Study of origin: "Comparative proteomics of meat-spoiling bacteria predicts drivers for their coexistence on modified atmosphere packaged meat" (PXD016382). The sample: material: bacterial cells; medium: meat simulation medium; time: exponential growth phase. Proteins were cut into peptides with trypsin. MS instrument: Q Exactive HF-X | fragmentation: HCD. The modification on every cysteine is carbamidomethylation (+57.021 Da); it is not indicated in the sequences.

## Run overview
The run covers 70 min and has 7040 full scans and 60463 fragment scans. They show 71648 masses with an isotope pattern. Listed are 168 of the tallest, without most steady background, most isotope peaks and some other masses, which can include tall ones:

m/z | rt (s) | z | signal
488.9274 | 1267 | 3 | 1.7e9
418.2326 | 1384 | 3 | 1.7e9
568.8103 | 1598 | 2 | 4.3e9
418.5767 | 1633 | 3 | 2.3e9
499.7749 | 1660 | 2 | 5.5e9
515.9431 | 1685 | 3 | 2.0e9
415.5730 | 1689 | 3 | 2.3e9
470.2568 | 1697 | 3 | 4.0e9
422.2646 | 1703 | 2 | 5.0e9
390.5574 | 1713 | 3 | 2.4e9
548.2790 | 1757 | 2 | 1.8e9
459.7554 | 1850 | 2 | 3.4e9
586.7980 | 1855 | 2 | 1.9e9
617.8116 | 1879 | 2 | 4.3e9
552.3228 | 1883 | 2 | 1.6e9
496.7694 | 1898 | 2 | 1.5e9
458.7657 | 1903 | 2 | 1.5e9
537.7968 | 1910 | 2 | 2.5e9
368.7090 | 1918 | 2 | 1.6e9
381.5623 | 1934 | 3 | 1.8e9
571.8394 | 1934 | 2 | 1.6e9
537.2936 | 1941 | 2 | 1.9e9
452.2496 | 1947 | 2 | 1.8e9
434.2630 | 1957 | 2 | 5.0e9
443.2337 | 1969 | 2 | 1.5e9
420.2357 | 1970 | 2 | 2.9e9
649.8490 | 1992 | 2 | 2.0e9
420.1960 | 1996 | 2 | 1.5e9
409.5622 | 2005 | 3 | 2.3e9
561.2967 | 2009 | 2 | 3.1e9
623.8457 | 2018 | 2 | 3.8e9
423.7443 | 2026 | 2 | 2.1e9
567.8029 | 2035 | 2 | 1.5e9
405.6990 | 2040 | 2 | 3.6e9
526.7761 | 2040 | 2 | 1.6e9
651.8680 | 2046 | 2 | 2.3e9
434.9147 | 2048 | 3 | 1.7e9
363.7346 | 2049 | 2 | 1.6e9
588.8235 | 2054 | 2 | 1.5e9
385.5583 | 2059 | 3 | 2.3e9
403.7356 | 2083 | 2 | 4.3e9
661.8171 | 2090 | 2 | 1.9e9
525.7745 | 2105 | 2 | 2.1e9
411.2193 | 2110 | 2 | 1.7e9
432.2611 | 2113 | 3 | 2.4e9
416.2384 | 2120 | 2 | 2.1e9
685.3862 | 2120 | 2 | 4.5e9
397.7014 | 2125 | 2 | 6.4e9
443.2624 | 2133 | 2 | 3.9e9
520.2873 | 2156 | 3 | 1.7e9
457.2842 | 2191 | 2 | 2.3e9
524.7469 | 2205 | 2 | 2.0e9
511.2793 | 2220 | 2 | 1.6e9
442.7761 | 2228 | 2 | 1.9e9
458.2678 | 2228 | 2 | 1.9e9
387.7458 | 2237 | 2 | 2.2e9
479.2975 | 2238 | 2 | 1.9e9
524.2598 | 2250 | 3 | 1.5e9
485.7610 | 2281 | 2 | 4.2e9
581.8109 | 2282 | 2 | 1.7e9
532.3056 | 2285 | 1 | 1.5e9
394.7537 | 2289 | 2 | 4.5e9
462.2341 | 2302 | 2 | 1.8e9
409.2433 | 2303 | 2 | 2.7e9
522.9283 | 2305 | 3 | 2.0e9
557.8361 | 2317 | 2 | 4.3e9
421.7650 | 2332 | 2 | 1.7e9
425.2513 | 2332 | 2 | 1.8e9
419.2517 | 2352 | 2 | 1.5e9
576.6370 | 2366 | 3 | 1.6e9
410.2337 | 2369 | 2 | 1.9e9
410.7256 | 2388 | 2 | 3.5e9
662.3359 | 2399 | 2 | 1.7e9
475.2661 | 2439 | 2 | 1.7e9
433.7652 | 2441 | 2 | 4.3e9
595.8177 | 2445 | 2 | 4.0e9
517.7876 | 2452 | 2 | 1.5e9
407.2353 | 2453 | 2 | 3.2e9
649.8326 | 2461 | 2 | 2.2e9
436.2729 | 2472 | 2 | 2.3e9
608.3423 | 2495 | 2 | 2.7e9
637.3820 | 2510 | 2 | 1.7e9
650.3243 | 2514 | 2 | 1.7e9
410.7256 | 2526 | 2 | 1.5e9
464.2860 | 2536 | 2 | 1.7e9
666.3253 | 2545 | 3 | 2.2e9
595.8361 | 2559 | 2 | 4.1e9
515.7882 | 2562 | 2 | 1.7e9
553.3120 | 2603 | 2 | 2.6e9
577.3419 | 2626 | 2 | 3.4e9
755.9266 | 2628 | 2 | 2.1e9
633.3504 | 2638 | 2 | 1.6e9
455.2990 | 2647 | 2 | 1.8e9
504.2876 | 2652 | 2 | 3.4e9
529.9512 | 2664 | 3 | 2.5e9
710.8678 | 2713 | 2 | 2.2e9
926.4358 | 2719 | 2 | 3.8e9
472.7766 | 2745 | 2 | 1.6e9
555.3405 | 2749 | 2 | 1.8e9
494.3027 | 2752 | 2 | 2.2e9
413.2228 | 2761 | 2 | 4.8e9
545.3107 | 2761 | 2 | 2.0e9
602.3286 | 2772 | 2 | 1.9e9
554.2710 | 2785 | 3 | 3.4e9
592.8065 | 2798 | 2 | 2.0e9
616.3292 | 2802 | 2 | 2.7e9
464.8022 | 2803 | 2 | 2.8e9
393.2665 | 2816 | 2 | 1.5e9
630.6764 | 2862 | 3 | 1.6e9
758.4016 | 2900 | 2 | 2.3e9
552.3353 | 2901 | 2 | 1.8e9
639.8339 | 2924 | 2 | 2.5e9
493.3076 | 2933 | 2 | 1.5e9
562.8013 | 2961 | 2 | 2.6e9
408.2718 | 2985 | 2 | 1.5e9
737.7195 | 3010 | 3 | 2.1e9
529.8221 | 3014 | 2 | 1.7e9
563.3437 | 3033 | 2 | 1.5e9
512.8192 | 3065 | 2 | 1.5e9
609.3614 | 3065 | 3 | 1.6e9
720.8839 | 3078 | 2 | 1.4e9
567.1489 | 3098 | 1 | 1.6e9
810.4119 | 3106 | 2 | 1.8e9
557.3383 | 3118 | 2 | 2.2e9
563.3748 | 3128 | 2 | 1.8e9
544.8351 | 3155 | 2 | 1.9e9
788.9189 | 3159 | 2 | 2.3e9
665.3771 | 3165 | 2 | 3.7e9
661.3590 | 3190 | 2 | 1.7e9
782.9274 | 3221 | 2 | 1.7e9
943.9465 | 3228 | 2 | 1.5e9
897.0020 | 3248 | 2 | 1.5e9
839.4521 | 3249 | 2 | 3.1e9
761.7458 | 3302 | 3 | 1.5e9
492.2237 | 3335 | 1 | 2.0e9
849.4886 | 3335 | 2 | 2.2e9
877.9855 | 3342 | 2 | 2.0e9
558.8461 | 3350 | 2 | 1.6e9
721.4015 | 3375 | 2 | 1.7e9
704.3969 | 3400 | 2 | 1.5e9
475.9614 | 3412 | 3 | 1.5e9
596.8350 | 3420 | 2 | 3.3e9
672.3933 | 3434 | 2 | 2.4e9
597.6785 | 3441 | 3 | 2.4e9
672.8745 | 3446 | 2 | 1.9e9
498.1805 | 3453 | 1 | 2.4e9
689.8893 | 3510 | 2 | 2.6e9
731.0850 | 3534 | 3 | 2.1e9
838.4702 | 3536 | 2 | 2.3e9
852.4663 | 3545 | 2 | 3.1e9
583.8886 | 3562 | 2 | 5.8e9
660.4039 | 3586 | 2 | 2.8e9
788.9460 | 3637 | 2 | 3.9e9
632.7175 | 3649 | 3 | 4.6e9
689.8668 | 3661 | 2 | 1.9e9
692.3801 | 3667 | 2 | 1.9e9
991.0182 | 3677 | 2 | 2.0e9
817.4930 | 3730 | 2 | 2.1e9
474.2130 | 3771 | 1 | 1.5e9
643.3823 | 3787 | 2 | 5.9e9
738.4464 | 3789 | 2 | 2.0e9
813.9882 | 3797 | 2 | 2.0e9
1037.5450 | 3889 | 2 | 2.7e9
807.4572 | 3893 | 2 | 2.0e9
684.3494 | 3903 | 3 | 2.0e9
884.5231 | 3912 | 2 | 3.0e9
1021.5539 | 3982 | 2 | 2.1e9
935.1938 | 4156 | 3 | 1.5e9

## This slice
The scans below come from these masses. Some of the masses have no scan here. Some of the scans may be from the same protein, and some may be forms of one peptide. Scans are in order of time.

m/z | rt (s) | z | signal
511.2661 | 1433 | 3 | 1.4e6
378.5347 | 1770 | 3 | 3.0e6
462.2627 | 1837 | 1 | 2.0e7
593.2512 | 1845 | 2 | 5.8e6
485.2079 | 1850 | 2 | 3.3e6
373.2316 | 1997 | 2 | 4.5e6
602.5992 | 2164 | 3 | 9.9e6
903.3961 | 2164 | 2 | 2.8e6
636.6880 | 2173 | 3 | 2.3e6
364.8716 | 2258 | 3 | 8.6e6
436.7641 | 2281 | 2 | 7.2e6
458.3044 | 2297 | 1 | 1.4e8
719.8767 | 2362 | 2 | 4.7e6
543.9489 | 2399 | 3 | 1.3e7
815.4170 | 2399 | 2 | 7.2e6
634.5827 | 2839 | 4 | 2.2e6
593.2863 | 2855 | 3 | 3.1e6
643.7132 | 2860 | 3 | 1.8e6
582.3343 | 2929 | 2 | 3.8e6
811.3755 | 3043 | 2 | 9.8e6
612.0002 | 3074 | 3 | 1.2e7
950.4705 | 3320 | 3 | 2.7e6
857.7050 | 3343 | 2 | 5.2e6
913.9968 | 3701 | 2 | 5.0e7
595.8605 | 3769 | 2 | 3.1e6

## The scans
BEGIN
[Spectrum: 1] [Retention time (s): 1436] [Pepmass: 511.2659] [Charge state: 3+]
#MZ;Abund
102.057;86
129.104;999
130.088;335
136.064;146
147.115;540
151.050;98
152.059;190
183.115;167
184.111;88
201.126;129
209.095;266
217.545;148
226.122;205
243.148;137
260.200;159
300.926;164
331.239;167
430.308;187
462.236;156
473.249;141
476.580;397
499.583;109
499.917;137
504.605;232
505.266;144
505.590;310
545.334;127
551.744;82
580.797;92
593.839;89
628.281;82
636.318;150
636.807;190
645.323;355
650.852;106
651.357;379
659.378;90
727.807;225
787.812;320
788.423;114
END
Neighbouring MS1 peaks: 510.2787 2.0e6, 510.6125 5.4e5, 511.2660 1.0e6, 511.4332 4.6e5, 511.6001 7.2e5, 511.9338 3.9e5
Interpreted peaks:
ion	m/z
E immonium	102.057
y1-H2O+	129.104
y1-NH3+	130.088
y1+	147.115
b2-NH3+	226.122
b2+	243.148
y2+	260.200
y3+	331.239
y4+	430.308
y12+++	473.249
precursor-H2O+++	505.266
precursor-NH3+++	505.590
y5+	545.334
b9++	551.744
y10++	580.797
b11-NH3++	628.281
y11-H2O++	636.318
y11-NH3++	636.807
y11++	645.323
y6+	659.378
y7+	788.423
Shortlist:
1. NKEEDKENDVAIK, probability 99%
Protein: Uncharacterized protein (CNY62_07865, A0A291BYK2)

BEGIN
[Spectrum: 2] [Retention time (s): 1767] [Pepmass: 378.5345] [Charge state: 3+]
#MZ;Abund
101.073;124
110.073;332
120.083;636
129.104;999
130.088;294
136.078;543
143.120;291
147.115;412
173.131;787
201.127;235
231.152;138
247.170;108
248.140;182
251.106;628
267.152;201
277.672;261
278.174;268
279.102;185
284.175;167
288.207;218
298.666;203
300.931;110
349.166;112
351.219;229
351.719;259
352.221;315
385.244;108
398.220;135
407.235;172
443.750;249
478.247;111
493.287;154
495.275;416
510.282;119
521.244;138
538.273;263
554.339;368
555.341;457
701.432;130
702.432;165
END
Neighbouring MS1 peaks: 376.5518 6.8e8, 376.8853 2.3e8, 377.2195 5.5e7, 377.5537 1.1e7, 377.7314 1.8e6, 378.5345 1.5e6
Interpreted peaks:
ion	m/z
H immonium	110.073
F immonium	120.083
y1-H2O+	129.104
y1-NH3+	130.088
y1+	147.115
y4++	248.140
y2-NH3+	267.152
y2+	284.175
y5++	298.666
int. PNH	349.166
y3+	398.220
y4-NH3+	478.247
y4+	495.275
b4-NH3+	521.244
b4+	538.273
Shortlist:
1. KFFDTPNHK, probability 99%
Protein: Putative DNA polymerase III subunit epsilon (BTBSAS_20074, A0A2X0QHY3)

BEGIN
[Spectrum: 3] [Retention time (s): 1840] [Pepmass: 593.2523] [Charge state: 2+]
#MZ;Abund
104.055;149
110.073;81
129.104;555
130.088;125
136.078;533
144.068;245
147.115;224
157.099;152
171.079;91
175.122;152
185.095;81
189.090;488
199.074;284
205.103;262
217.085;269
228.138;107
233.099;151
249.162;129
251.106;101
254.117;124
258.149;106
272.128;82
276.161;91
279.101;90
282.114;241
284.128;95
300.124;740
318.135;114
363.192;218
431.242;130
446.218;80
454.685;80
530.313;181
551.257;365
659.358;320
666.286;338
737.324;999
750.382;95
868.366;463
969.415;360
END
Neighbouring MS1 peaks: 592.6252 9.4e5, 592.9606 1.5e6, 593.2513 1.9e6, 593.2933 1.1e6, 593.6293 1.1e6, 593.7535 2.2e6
Interpreted peaks:
ion	m/z
M immonium	104.055
y1-H2O+	129.104
y1-NH3+	130.088
y1+	147.115
a2+	189.090
b2-H2O+	199.074
int. TM-CO	205.103
b2+	217.085
int. TM	233.099
y2-H2O+	258.149
y2+	276.161
b3-H2O+	300.124
b3+	318.135
y3+	363.192
y5+	551.257
y6+	666.286
y7+	737.324
y8+	868.366
y9+	969.415
Shortlist:
1. DTTMADGMSEK, probability 99%
Protein: ABC transporter permease (BTBSAS_50134, A0A1D2LMK8)

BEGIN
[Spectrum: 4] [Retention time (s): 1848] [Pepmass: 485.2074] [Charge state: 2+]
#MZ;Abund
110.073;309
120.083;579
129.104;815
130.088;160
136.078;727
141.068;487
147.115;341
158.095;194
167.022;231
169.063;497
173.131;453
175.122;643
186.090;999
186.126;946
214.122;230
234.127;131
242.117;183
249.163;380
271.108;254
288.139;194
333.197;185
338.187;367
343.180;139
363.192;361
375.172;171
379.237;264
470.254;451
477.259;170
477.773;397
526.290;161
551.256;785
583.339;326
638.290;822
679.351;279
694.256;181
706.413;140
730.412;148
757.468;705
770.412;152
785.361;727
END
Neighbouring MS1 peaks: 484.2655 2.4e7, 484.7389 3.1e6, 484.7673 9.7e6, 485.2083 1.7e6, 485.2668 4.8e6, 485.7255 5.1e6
Interpreted peaks:
ion	m/z
y1-NH3+	130.088
y1+	147.115
y3+	363.192
y5+	551.256
b7+	694.256
Shortlist:
1. TMADGMSEK, probability 45%
Protein: ABC transporter permease (BTBSAS_50134, A0A1D2LMK8), if the peptide is right

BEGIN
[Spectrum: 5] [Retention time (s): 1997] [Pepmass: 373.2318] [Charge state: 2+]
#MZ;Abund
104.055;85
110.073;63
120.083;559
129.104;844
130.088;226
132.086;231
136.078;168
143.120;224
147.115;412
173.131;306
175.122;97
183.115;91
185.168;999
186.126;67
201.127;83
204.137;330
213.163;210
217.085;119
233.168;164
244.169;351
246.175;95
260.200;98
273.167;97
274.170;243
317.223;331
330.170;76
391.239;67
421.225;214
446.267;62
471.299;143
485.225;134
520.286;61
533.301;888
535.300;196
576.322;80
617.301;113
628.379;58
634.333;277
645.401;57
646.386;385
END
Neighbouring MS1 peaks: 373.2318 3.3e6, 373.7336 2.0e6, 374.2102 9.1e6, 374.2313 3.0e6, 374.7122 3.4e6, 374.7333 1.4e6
Interpreted peaks:
ion	m/z
y1-H2O+	129.104
y1-NH3+	130.088
y1+	147.115
int. LS-CO	173.131
int. LS-H2O	183.115
a2+	185.168
y2-H2O+	186.126
int. LS	201.127
y2+	204.137
b2+	213.163
int. SE	217.085
y3+	317.223
int. LSE	330.170
y4+	446.267
y5+	533.301
y6-H2O+	628.379
y6+	646.386
Shortlist:
1. VLSELGK, probability 95%
Protein: Cell division protein DivIB (divIB, A0A1D2KPT4)

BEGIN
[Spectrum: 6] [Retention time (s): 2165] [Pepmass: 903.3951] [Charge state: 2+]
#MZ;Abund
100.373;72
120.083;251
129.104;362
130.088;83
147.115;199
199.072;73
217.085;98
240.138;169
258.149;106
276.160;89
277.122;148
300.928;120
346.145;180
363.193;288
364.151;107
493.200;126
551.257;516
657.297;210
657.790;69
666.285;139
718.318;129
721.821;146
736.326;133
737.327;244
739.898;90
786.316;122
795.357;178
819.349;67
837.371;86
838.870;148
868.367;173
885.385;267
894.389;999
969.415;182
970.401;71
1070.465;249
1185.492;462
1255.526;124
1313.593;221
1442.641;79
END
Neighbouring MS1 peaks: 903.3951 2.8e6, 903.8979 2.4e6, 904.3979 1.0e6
Relative to scan 3, this peptide measures about 620.29 Da heavier. Shared peaks include scan 3's y1+, y2+, y3+, y5+, y6+, y7+, y8+ and y9+. Moved by the same mass: that scan's b2+ to 837.371 (b7+ here).
Interpreted peaks:
ion	m/z
F immonium	120.083
y1-H2O+	129.104
y1-NH3+	130.088
y1+	147.115
b2-H2O+	199.072
b2+	217.085
y2-H2O+	258.149
y2+	276.160
int. FE	277.122
b3-H2O+	346.145
y3+	363.193
b3+	364.151
b4+	493.200
y5+	551.257
y12++	657.297
y6+	666.285
b6-H2O+	718.318
y13++	721.821
b6+	736.326
y7+	737.327
y14++	795.357
b7+	837.371
y15++	838.870
y8+	868.367
precursor-H2O++	894.389
y9+	969.415
y10+	1070.465
y11+	1185.492
b11+	1255.526
y12+	1313.593
y13+	1442.641
Shortlist:
1. ESFEKDTTMADGMSEK, probability 99%
Protein: ABC transporter permease (BTBSAS_50134, A0A1D2LMK8)

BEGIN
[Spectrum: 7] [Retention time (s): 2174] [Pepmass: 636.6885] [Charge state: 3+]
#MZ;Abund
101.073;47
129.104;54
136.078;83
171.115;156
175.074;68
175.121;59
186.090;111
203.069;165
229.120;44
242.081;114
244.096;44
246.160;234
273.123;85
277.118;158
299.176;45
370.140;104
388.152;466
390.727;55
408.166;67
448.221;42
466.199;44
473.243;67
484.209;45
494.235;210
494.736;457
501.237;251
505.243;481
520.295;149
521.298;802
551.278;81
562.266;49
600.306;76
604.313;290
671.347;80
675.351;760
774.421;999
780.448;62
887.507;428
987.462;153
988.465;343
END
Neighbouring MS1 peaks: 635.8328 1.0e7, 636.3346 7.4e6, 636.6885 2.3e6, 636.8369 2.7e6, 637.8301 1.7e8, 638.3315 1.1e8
Interpreted peaks:
ion	m/z
y7++	390.727
b11-H2O++	604.313
y7+	780.448
Shortlist:
1. NTTDKEIVINPHIQSAK, probability 60%
Protein: Uncharacterized protein (CNY62_07865, A0A291BYK2), if the peptide is right

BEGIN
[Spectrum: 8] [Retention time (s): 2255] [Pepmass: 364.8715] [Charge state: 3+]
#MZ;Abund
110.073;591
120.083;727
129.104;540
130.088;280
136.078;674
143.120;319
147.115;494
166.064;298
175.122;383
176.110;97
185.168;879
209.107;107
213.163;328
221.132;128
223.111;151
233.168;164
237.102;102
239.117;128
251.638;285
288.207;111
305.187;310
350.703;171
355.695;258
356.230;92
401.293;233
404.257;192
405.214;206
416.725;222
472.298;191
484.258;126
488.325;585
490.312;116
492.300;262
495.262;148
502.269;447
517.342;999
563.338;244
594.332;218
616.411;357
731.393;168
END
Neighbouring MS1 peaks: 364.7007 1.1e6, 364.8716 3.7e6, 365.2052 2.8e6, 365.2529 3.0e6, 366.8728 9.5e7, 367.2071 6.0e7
Interpreted peaks:
ion	m/z
H immonium	110.073
F immonium	120.083
y1-H2O+	129.104
y1-NH3+	130.088
y1+	147.115
a2+	233.168
y7++	416.725
y4+	495.262
y5+	594.332
y6+	731.393
Shortlist:
1. LFTHVNSFK, probability 99%
Protein: ABC transporter permease (BTBSAS_50134, A0A1D2LMK8)

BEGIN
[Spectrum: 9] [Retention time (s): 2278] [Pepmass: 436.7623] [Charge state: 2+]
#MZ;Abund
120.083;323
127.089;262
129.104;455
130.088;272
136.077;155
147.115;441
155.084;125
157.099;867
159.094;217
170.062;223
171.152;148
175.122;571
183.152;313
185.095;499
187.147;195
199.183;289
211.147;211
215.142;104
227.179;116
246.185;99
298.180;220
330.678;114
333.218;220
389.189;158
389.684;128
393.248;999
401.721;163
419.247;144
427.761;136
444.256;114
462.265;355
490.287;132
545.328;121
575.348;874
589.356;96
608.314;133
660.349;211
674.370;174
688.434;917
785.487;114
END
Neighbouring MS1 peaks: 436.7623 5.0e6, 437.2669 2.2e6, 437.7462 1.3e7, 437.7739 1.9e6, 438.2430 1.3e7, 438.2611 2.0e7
Interpreted peaks:
ion	m/z
y1-H2O+	129.104
y1-NH3+	130.088
y1+	147.115
a2+	157.099
int. PL-CO	183.152
b2+	185.095
int. LI-CO	199.183
int. PL	211.147
int. LI	227.179
y2+	246.185
b3+	298.180
y3+	333.218
y7++	393.248
precursor-H2O++	427.761
y4-H2O+	444.256
y4+	462.265
y5+	575.348
y6+	688.434
y7+	785.487
Shortlist:
1. SPLIESVK, probability 90%
Protein: Cell division protein DivIB (divIB, A0A1D2KPT4)

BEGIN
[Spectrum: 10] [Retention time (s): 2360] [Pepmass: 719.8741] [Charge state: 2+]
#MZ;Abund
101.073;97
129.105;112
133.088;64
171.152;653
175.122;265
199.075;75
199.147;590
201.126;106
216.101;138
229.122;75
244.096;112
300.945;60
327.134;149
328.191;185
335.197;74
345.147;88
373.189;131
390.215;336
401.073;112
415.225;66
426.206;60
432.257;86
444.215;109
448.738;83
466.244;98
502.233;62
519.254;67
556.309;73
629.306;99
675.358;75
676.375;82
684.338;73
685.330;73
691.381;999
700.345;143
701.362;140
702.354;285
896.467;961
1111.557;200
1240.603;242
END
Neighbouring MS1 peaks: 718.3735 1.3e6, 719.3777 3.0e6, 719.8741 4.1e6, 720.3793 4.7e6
Interpreted peaks:
ion	m/z
Q immonium	101.073
y1-H2O+	129.105
a2+	171.152
b2+	199.147
int. VE-CO	201.126
int. SQ	216.101
int. VE	229.122
int. ESQ-H2O	327.134
b3+	328.191
y3+	335.197
int. ESQ	345.147
b4+	415.225
int. VESQ	444.215
y8++	448.738
y4+	466.244
y5+	629.306
y6+	700.345
y8+	896.467
y10+	1111.557
y11+	1240.603
Shortlist:
1. VVESQPVAYMSTK, probability 99%
Protein: Cell division protein DivIB (divIB, A0A1D2KPT4)

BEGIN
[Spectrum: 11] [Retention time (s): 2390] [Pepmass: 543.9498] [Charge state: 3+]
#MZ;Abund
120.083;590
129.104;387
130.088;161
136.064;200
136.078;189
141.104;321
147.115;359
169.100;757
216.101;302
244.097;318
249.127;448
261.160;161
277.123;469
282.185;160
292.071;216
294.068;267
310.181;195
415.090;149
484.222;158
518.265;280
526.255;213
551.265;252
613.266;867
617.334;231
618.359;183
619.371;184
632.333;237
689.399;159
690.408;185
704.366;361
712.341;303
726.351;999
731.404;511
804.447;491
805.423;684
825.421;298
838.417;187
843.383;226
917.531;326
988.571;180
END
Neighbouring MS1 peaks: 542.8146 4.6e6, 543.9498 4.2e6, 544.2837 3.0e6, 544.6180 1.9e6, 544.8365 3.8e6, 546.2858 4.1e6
Interpreted peaks:
ion	m/z
y1-H2O+	129.104
y1-NH3+	130.088
y1+	147.115
y2+	261.160
b4+	484.222
y4+	518.265
b5+	613.266
y5+	617.334
y6+	704.366
b6+	726.351
y7+	805.423
b7+	825.421
Shortlist:
1. DRPDEIVTSVEQNK, probability 99%
Protein: Putative pyrophosphohydrolase (yvdC, A0A1D2KGV2)

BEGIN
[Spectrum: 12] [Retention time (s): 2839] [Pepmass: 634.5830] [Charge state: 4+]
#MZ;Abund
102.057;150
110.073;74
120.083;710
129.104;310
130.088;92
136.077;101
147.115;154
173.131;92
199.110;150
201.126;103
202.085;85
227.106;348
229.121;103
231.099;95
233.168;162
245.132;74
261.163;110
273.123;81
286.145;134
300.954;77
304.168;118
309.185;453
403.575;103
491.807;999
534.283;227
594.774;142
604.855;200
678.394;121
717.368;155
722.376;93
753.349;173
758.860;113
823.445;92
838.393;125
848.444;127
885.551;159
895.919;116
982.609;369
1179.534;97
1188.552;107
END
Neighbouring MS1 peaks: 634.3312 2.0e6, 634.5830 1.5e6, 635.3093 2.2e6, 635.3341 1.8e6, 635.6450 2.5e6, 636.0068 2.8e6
Interpreted peaks:
ion	m/z
E immonium	102.057
F immonium	120.083
y1-H2O+	129.104
y1-NH3+	130.088
y1+	147.115
int. PE-CO	199.110
int. SN	202.085
int. PE	227.106
int. TE	231.099
a2+	233.168
int. FP	245.132
b2+	261.163
y11+++	403.575
y9++	491.807
y11++	604.855
y12++	678.394
y8+	885.551
y9+	982.609
b10+	1179.534
Shortlist:
1. LFKDSNEDTEFPEPPSVDVIKK with an M+1 precursor, probability 90%
Protein: ABC transporter permease (BTBSAS_50134, A0A1D2LMK8)

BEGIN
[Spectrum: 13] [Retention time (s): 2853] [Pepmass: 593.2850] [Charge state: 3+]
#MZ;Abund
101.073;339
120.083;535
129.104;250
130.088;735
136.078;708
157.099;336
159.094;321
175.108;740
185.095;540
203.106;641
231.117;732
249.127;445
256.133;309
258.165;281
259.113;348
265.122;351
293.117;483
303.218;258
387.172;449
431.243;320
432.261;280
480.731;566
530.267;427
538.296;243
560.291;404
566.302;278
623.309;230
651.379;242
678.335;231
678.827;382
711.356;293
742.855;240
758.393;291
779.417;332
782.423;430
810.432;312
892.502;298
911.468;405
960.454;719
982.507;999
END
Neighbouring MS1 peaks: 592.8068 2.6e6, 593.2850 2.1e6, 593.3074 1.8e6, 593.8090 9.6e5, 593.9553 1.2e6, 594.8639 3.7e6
Interpreted peaks:
ion	m/z
Q immonium	101.073
F immonium	120.083
Y immonium	136.078
W immonium	159.094
a2+	249.127
b2-H2O+	259.113
y2+	303.218
b3-H2O+	387.172
y3+	432.261
y7++	480.731
y8++	530.267
y9++	623.309
y10-H2O++	678.335
y10-NH3++	678.827
y11-NH3++	742.855
y5+	758.393
y7+	960.454
Shortlist:
1. EFQQWVSDYYEKR, probability 99%
Protein: Putative pyrophosphohydrolase (yvdC, A0A1D2KGV2)
Another precursor seems to contribute: TTAEMIDLYK (2+, m/z 592.81): b2+ 203.106, y4+ 538.296, y5+ 651.379, y6+ 782.423, y7+ 911.468, y8+ 982.507

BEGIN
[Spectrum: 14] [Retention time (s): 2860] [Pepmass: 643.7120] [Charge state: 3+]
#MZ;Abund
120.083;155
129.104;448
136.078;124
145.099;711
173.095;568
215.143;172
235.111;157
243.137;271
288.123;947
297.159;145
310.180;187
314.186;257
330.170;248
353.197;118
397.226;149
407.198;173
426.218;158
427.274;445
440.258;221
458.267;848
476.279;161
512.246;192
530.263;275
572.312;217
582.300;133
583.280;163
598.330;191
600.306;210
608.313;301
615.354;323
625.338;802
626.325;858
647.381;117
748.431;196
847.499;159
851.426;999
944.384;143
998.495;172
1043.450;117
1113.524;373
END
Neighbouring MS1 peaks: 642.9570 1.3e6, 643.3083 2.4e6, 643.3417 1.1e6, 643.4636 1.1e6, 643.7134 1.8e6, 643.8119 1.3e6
Interpreted peaks:
ion	m/z
b5++	243.137
y6+	647.381
y7+	748.431
y8+	847.499
Shortlist:
1. KVAEGLQVTGVVTSIQTAK, probability 60%
Protein: Ribose-5-phosphate isomerase A (rpiA, A0A1D2L1I5), if the peptide is right

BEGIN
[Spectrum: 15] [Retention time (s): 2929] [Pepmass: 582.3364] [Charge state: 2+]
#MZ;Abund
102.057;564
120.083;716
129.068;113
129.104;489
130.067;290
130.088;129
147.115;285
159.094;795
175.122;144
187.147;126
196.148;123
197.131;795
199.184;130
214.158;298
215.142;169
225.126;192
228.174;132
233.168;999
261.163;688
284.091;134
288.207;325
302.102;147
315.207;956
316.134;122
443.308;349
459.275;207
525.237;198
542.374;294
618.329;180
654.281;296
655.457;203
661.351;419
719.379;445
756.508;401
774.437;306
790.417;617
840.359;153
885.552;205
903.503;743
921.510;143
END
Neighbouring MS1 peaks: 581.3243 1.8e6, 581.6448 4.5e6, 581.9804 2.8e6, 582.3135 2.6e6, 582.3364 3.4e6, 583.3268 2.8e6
Interpreted peaks:
ion	m/z
F immonium	120.083
y1+	175.122
a2+	233.168
b2+	261.163
y2+	288.207
y5+	618.329
y6+	719.379
y7+	790.417
y8+	903.503
Shortlist:
1. FLLATSQDLR, probability 99%
Protein: Putative DNA polymerase III subunit epsilon (BTBSAS_20074, A0A2X0QHY3)
Another precursor seems to contribute: QLEGDEWETLVKPAK (3+, m/z 581.64): y1+ 147.115, y3+ 315.207, y5+ 542.374, y6+ 655.457, y7+ 756.508, y8+ 885.552

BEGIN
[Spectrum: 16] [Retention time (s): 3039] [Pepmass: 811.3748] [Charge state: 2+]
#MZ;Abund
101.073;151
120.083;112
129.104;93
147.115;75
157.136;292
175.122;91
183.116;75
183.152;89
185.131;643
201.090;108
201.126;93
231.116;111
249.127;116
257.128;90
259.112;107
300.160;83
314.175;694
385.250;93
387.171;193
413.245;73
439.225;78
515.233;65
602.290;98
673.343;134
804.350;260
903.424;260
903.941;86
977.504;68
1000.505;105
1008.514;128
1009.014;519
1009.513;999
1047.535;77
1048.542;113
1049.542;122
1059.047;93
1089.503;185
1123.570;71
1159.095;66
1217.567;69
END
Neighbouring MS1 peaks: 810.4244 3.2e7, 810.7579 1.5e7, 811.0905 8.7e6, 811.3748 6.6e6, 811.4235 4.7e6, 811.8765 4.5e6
Against scan 13, the neutral mass is about 156.10 Da lighter. Shifted by that mass: that scan's y2+ to 147.115 (y1+ here), y5+ to 602.290 (y4+ here), y7+ to 804.350 (y6+ here).
Interpreted peaks:
ion	m/z
Q immonium	101.073
F immonium	120.083
y1-H2O+	129.104
y1+	147.115
a2+	249.127
b2-H2O+	259.112
b3-H2O+	387.171
y3+	439.225
b4-H2O+	515.233
y4+	602.290
y6+	804.350
y7+	903.424
y8+	1089.503
y9+	1217.567
Shortlist:
1. EFQQWVSDYYEK, probability 99%
Protein: Putative pyrophosphohydrolase (yvdC, A0A1D2KGV2)

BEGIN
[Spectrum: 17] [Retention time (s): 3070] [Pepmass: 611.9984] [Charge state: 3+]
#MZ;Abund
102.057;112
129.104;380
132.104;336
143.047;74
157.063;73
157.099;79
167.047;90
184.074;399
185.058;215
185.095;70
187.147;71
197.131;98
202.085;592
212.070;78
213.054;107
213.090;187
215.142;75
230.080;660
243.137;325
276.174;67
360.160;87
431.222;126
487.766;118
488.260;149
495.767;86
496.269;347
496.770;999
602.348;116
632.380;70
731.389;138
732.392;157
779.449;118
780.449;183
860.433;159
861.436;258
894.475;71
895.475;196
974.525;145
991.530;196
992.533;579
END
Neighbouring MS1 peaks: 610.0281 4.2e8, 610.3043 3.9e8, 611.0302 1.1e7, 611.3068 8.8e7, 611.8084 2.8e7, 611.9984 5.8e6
Interpreted peaks:
ion	m/z
a2+	129.104
b2+	157.099
y8++	487.766
y8+	974.525
Shortlist:
1. GVEYANLLDVEENKIK, probability 30%
Protein: ABC transporter permease (BTBSAS_50134, A0A1D2LMK8), if the peptide is right

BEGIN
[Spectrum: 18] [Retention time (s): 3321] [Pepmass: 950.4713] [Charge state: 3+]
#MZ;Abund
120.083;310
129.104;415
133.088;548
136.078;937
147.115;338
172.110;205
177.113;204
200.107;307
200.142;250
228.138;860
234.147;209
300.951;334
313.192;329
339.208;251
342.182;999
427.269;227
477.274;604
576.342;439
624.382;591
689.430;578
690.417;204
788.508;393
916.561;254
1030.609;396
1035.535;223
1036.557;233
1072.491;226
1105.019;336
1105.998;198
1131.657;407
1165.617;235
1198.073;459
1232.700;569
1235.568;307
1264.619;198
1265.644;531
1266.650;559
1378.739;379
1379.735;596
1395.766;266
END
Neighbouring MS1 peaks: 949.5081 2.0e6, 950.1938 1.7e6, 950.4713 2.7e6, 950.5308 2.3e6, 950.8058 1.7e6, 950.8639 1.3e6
Interpreted peaks:
ion	m/z
F immonium	120.083
y1-H2O+	129.104
Y immonium	136.078
y1+	147.115
a2+	200.142
b2+	228.138
b3+	342.182
y9+	1072.491
y19++	1105.019
y21++	1198.073
y10+	1235.568
Shortlist:
1. LNNISVGDNFVLDNVYTSYDDKTDK, probability 90%
Protein: ABC transporter permease (BTBSAS_50134, A0A1D2LMK8)

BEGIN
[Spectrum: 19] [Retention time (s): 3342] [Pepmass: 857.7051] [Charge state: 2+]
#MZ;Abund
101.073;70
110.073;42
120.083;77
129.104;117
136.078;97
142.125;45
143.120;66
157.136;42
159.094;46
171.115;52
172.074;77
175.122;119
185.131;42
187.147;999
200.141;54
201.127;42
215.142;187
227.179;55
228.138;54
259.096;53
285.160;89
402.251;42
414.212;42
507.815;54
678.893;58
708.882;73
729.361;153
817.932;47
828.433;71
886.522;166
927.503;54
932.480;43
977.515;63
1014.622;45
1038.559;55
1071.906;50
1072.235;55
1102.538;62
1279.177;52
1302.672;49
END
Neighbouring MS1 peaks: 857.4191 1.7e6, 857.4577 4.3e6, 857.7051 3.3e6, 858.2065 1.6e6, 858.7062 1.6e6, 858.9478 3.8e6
Interpreted peaks: no assignments
Shortlist: none found

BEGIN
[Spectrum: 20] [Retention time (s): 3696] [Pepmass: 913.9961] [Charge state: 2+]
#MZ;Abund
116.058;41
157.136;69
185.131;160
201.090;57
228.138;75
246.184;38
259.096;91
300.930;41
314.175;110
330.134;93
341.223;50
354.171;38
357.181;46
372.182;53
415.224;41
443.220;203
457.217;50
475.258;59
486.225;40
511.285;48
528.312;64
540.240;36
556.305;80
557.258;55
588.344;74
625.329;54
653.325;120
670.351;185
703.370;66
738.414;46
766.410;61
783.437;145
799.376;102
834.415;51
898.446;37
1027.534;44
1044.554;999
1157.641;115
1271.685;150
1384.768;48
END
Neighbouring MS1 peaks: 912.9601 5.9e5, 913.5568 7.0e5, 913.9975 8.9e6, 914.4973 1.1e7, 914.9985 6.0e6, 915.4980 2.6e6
Interpreted peaks:
ion	m/z
a2+	157.136
b2+	185.131
int. AE	201.090
int. LN	228.138
y2+	246.184
int. EE	259.096
b3+	314.175
int. AEE	330.134
int. LNI	341.223
int. EEL-H2O	354.171
int. ELN	357.181
int. EEL	372.182
a4+	415.224
b4+	443.220
int. PLMD	457.217
y4+	475.258
int. EELN	486.225
a5+	528.312
b5+	556.305
y5+	588.344
b6-NH3+	653.325
b6+	670.351
y6+	703.370
b7-NH3+	766.410
b7+	783.437
y7+	834.415
y9-NH3+	1027.534
y9+	1044.554
y10+	1157.641
y11+	1271.685
y12+	1384.768
Shortlist:
1. LAEELNIPLMDLNDVK, probability 99%
Protein: Ribose-5-phosphate isomerase A (rpiA, A0A1D2L1I5)

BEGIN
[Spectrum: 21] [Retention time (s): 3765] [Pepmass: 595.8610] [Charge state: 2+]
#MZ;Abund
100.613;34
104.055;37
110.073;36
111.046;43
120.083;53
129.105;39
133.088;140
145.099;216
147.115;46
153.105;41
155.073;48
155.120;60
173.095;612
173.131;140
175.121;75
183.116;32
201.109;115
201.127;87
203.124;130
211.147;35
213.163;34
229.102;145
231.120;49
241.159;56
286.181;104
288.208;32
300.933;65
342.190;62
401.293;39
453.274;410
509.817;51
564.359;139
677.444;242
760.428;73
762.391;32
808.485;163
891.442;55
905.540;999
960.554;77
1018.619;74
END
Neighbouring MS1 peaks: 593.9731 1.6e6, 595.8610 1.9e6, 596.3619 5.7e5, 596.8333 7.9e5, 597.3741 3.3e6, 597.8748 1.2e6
Interpreted peaks:
ion	m/z
M immonium	104.055
a2+	145.099
b2+	173.095
y1+	175.121
int. PM-CO	201.109
int. LP	211.147
int. PM	229.102
b3+	286.181
y2+	288.208
int. LPM	342.190
y3+	401.293
y7++	453.274
y8++	509.817
y4+	564.359
y5+	677.444
y6+	808.485
y7+	905.540
y8+	1018.619
Shortlist:
1. TALPMLYILR, probability 99%
Protein: ABC transporter permease (BTBSAS_50134, A0A1D2LMK8)

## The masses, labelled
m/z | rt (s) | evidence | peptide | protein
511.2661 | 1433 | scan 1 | NKEEDKENDVAIK | Uncharacterized protein (A0A291BYK2)
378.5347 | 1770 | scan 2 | KFFDTPNHK | Putative DNA polymerase III subunit epsilon (A0A2X0QHY3)
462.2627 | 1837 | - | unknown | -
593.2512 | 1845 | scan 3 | DTTMADGMSEK | ABC transporter permease (A0A1D2LMK8)
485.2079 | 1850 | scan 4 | TMADGMSEK (only a guess) | ABC transporter permease (A0A1D2LMK8), if the peptide is right
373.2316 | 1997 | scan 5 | VLSELGK | divIB
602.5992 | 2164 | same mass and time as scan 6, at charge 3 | ESFEKDTTMADGMSEK | ABC transporter permease (A0A1D2LMK8)
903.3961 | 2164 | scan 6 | ESFEKDTTMADGMSEK | ABC transporter permease (A0A1D2LMK8)
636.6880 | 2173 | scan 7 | NTTDKEIVINPHIQSAK (uncertain) | Uncharacterized protein (A0A291BYK2), if the peptide is right
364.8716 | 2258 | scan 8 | LFTHVNSFK | ABC transporter permease (A0A1D2LMK8)
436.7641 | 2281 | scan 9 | SPLIESVK | divIB
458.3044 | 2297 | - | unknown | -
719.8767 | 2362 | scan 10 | VVESQPVAYMSTK | divIB
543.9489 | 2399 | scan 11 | DRPDEIVTSVEQNK | yvdC
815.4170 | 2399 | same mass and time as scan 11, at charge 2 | DRPDEIVTSVEQNK | yvdC
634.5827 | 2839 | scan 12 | LFKDSNEDTEFPEPPSVDVIKK with an M+1 precursor | ABC transporter permease (A0A1D2LMK8)
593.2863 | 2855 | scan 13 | EFQQWVSDYYEKR | yvdC
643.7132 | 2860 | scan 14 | KVAEGLQVTGVVTSIQTAK (uncertain) | rpiA, if the peptide is right
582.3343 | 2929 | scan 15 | FLLATSQDLR | Putative DNA polymerase III subunit epsilon (A0A2X0QHY3)
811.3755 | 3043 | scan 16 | EFQQWVSDYYEK | yvdC
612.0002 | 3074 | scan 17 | GVEYANLLDVEENKIK (only a guess) | ABC transporter permease (A0A1D2LMK8), if the peptide is right
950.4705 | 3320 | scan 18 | LNNISVGDNFVLDNVYTSYDDKTDK | ABC transporter permease (A0A1D2LMK8)
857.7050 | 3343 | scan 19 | unknown | -
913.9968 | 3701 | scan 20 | LAEELNIPLMDLNDVK | rpiA
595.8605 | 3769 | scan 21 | TALPMLYILR | ABC transporter permease (A0A1D2LMK8)

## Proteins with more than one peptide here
- Scans 2 and 15: 2 peptides of Putative DNA polymerase III subunit epsilon (BTBSAS_20074, A0A2X0QHY3). These scans cover residues 126-135 and 152-160 of its 359 residues.
- Scans 3, 6, 8, 12, 18 and 21: 6 peptides of ABC transporter permease (BTBSAS_50134, A0A1D2LMK8). These scans cover residues 69-90, 179-203, 207-215, 267-282 and 482-491 of its 499 residues. Scans 4 and 17 may belong here too.
- Scans 5, 9 and 10: 3 peptides of Cell division protein DivIB (divIB, A0A1D2KPT4). These scans cover residues 98-105, 118-130 and 167-173 of its 264 residues.
- Scans 11, 13 and 16: 3 peptides of Putative pyrophosphohydrolase (yvdC, A0A1D2KGV2). These scans cover residues 5-17 and 50-63 of its 107 residues.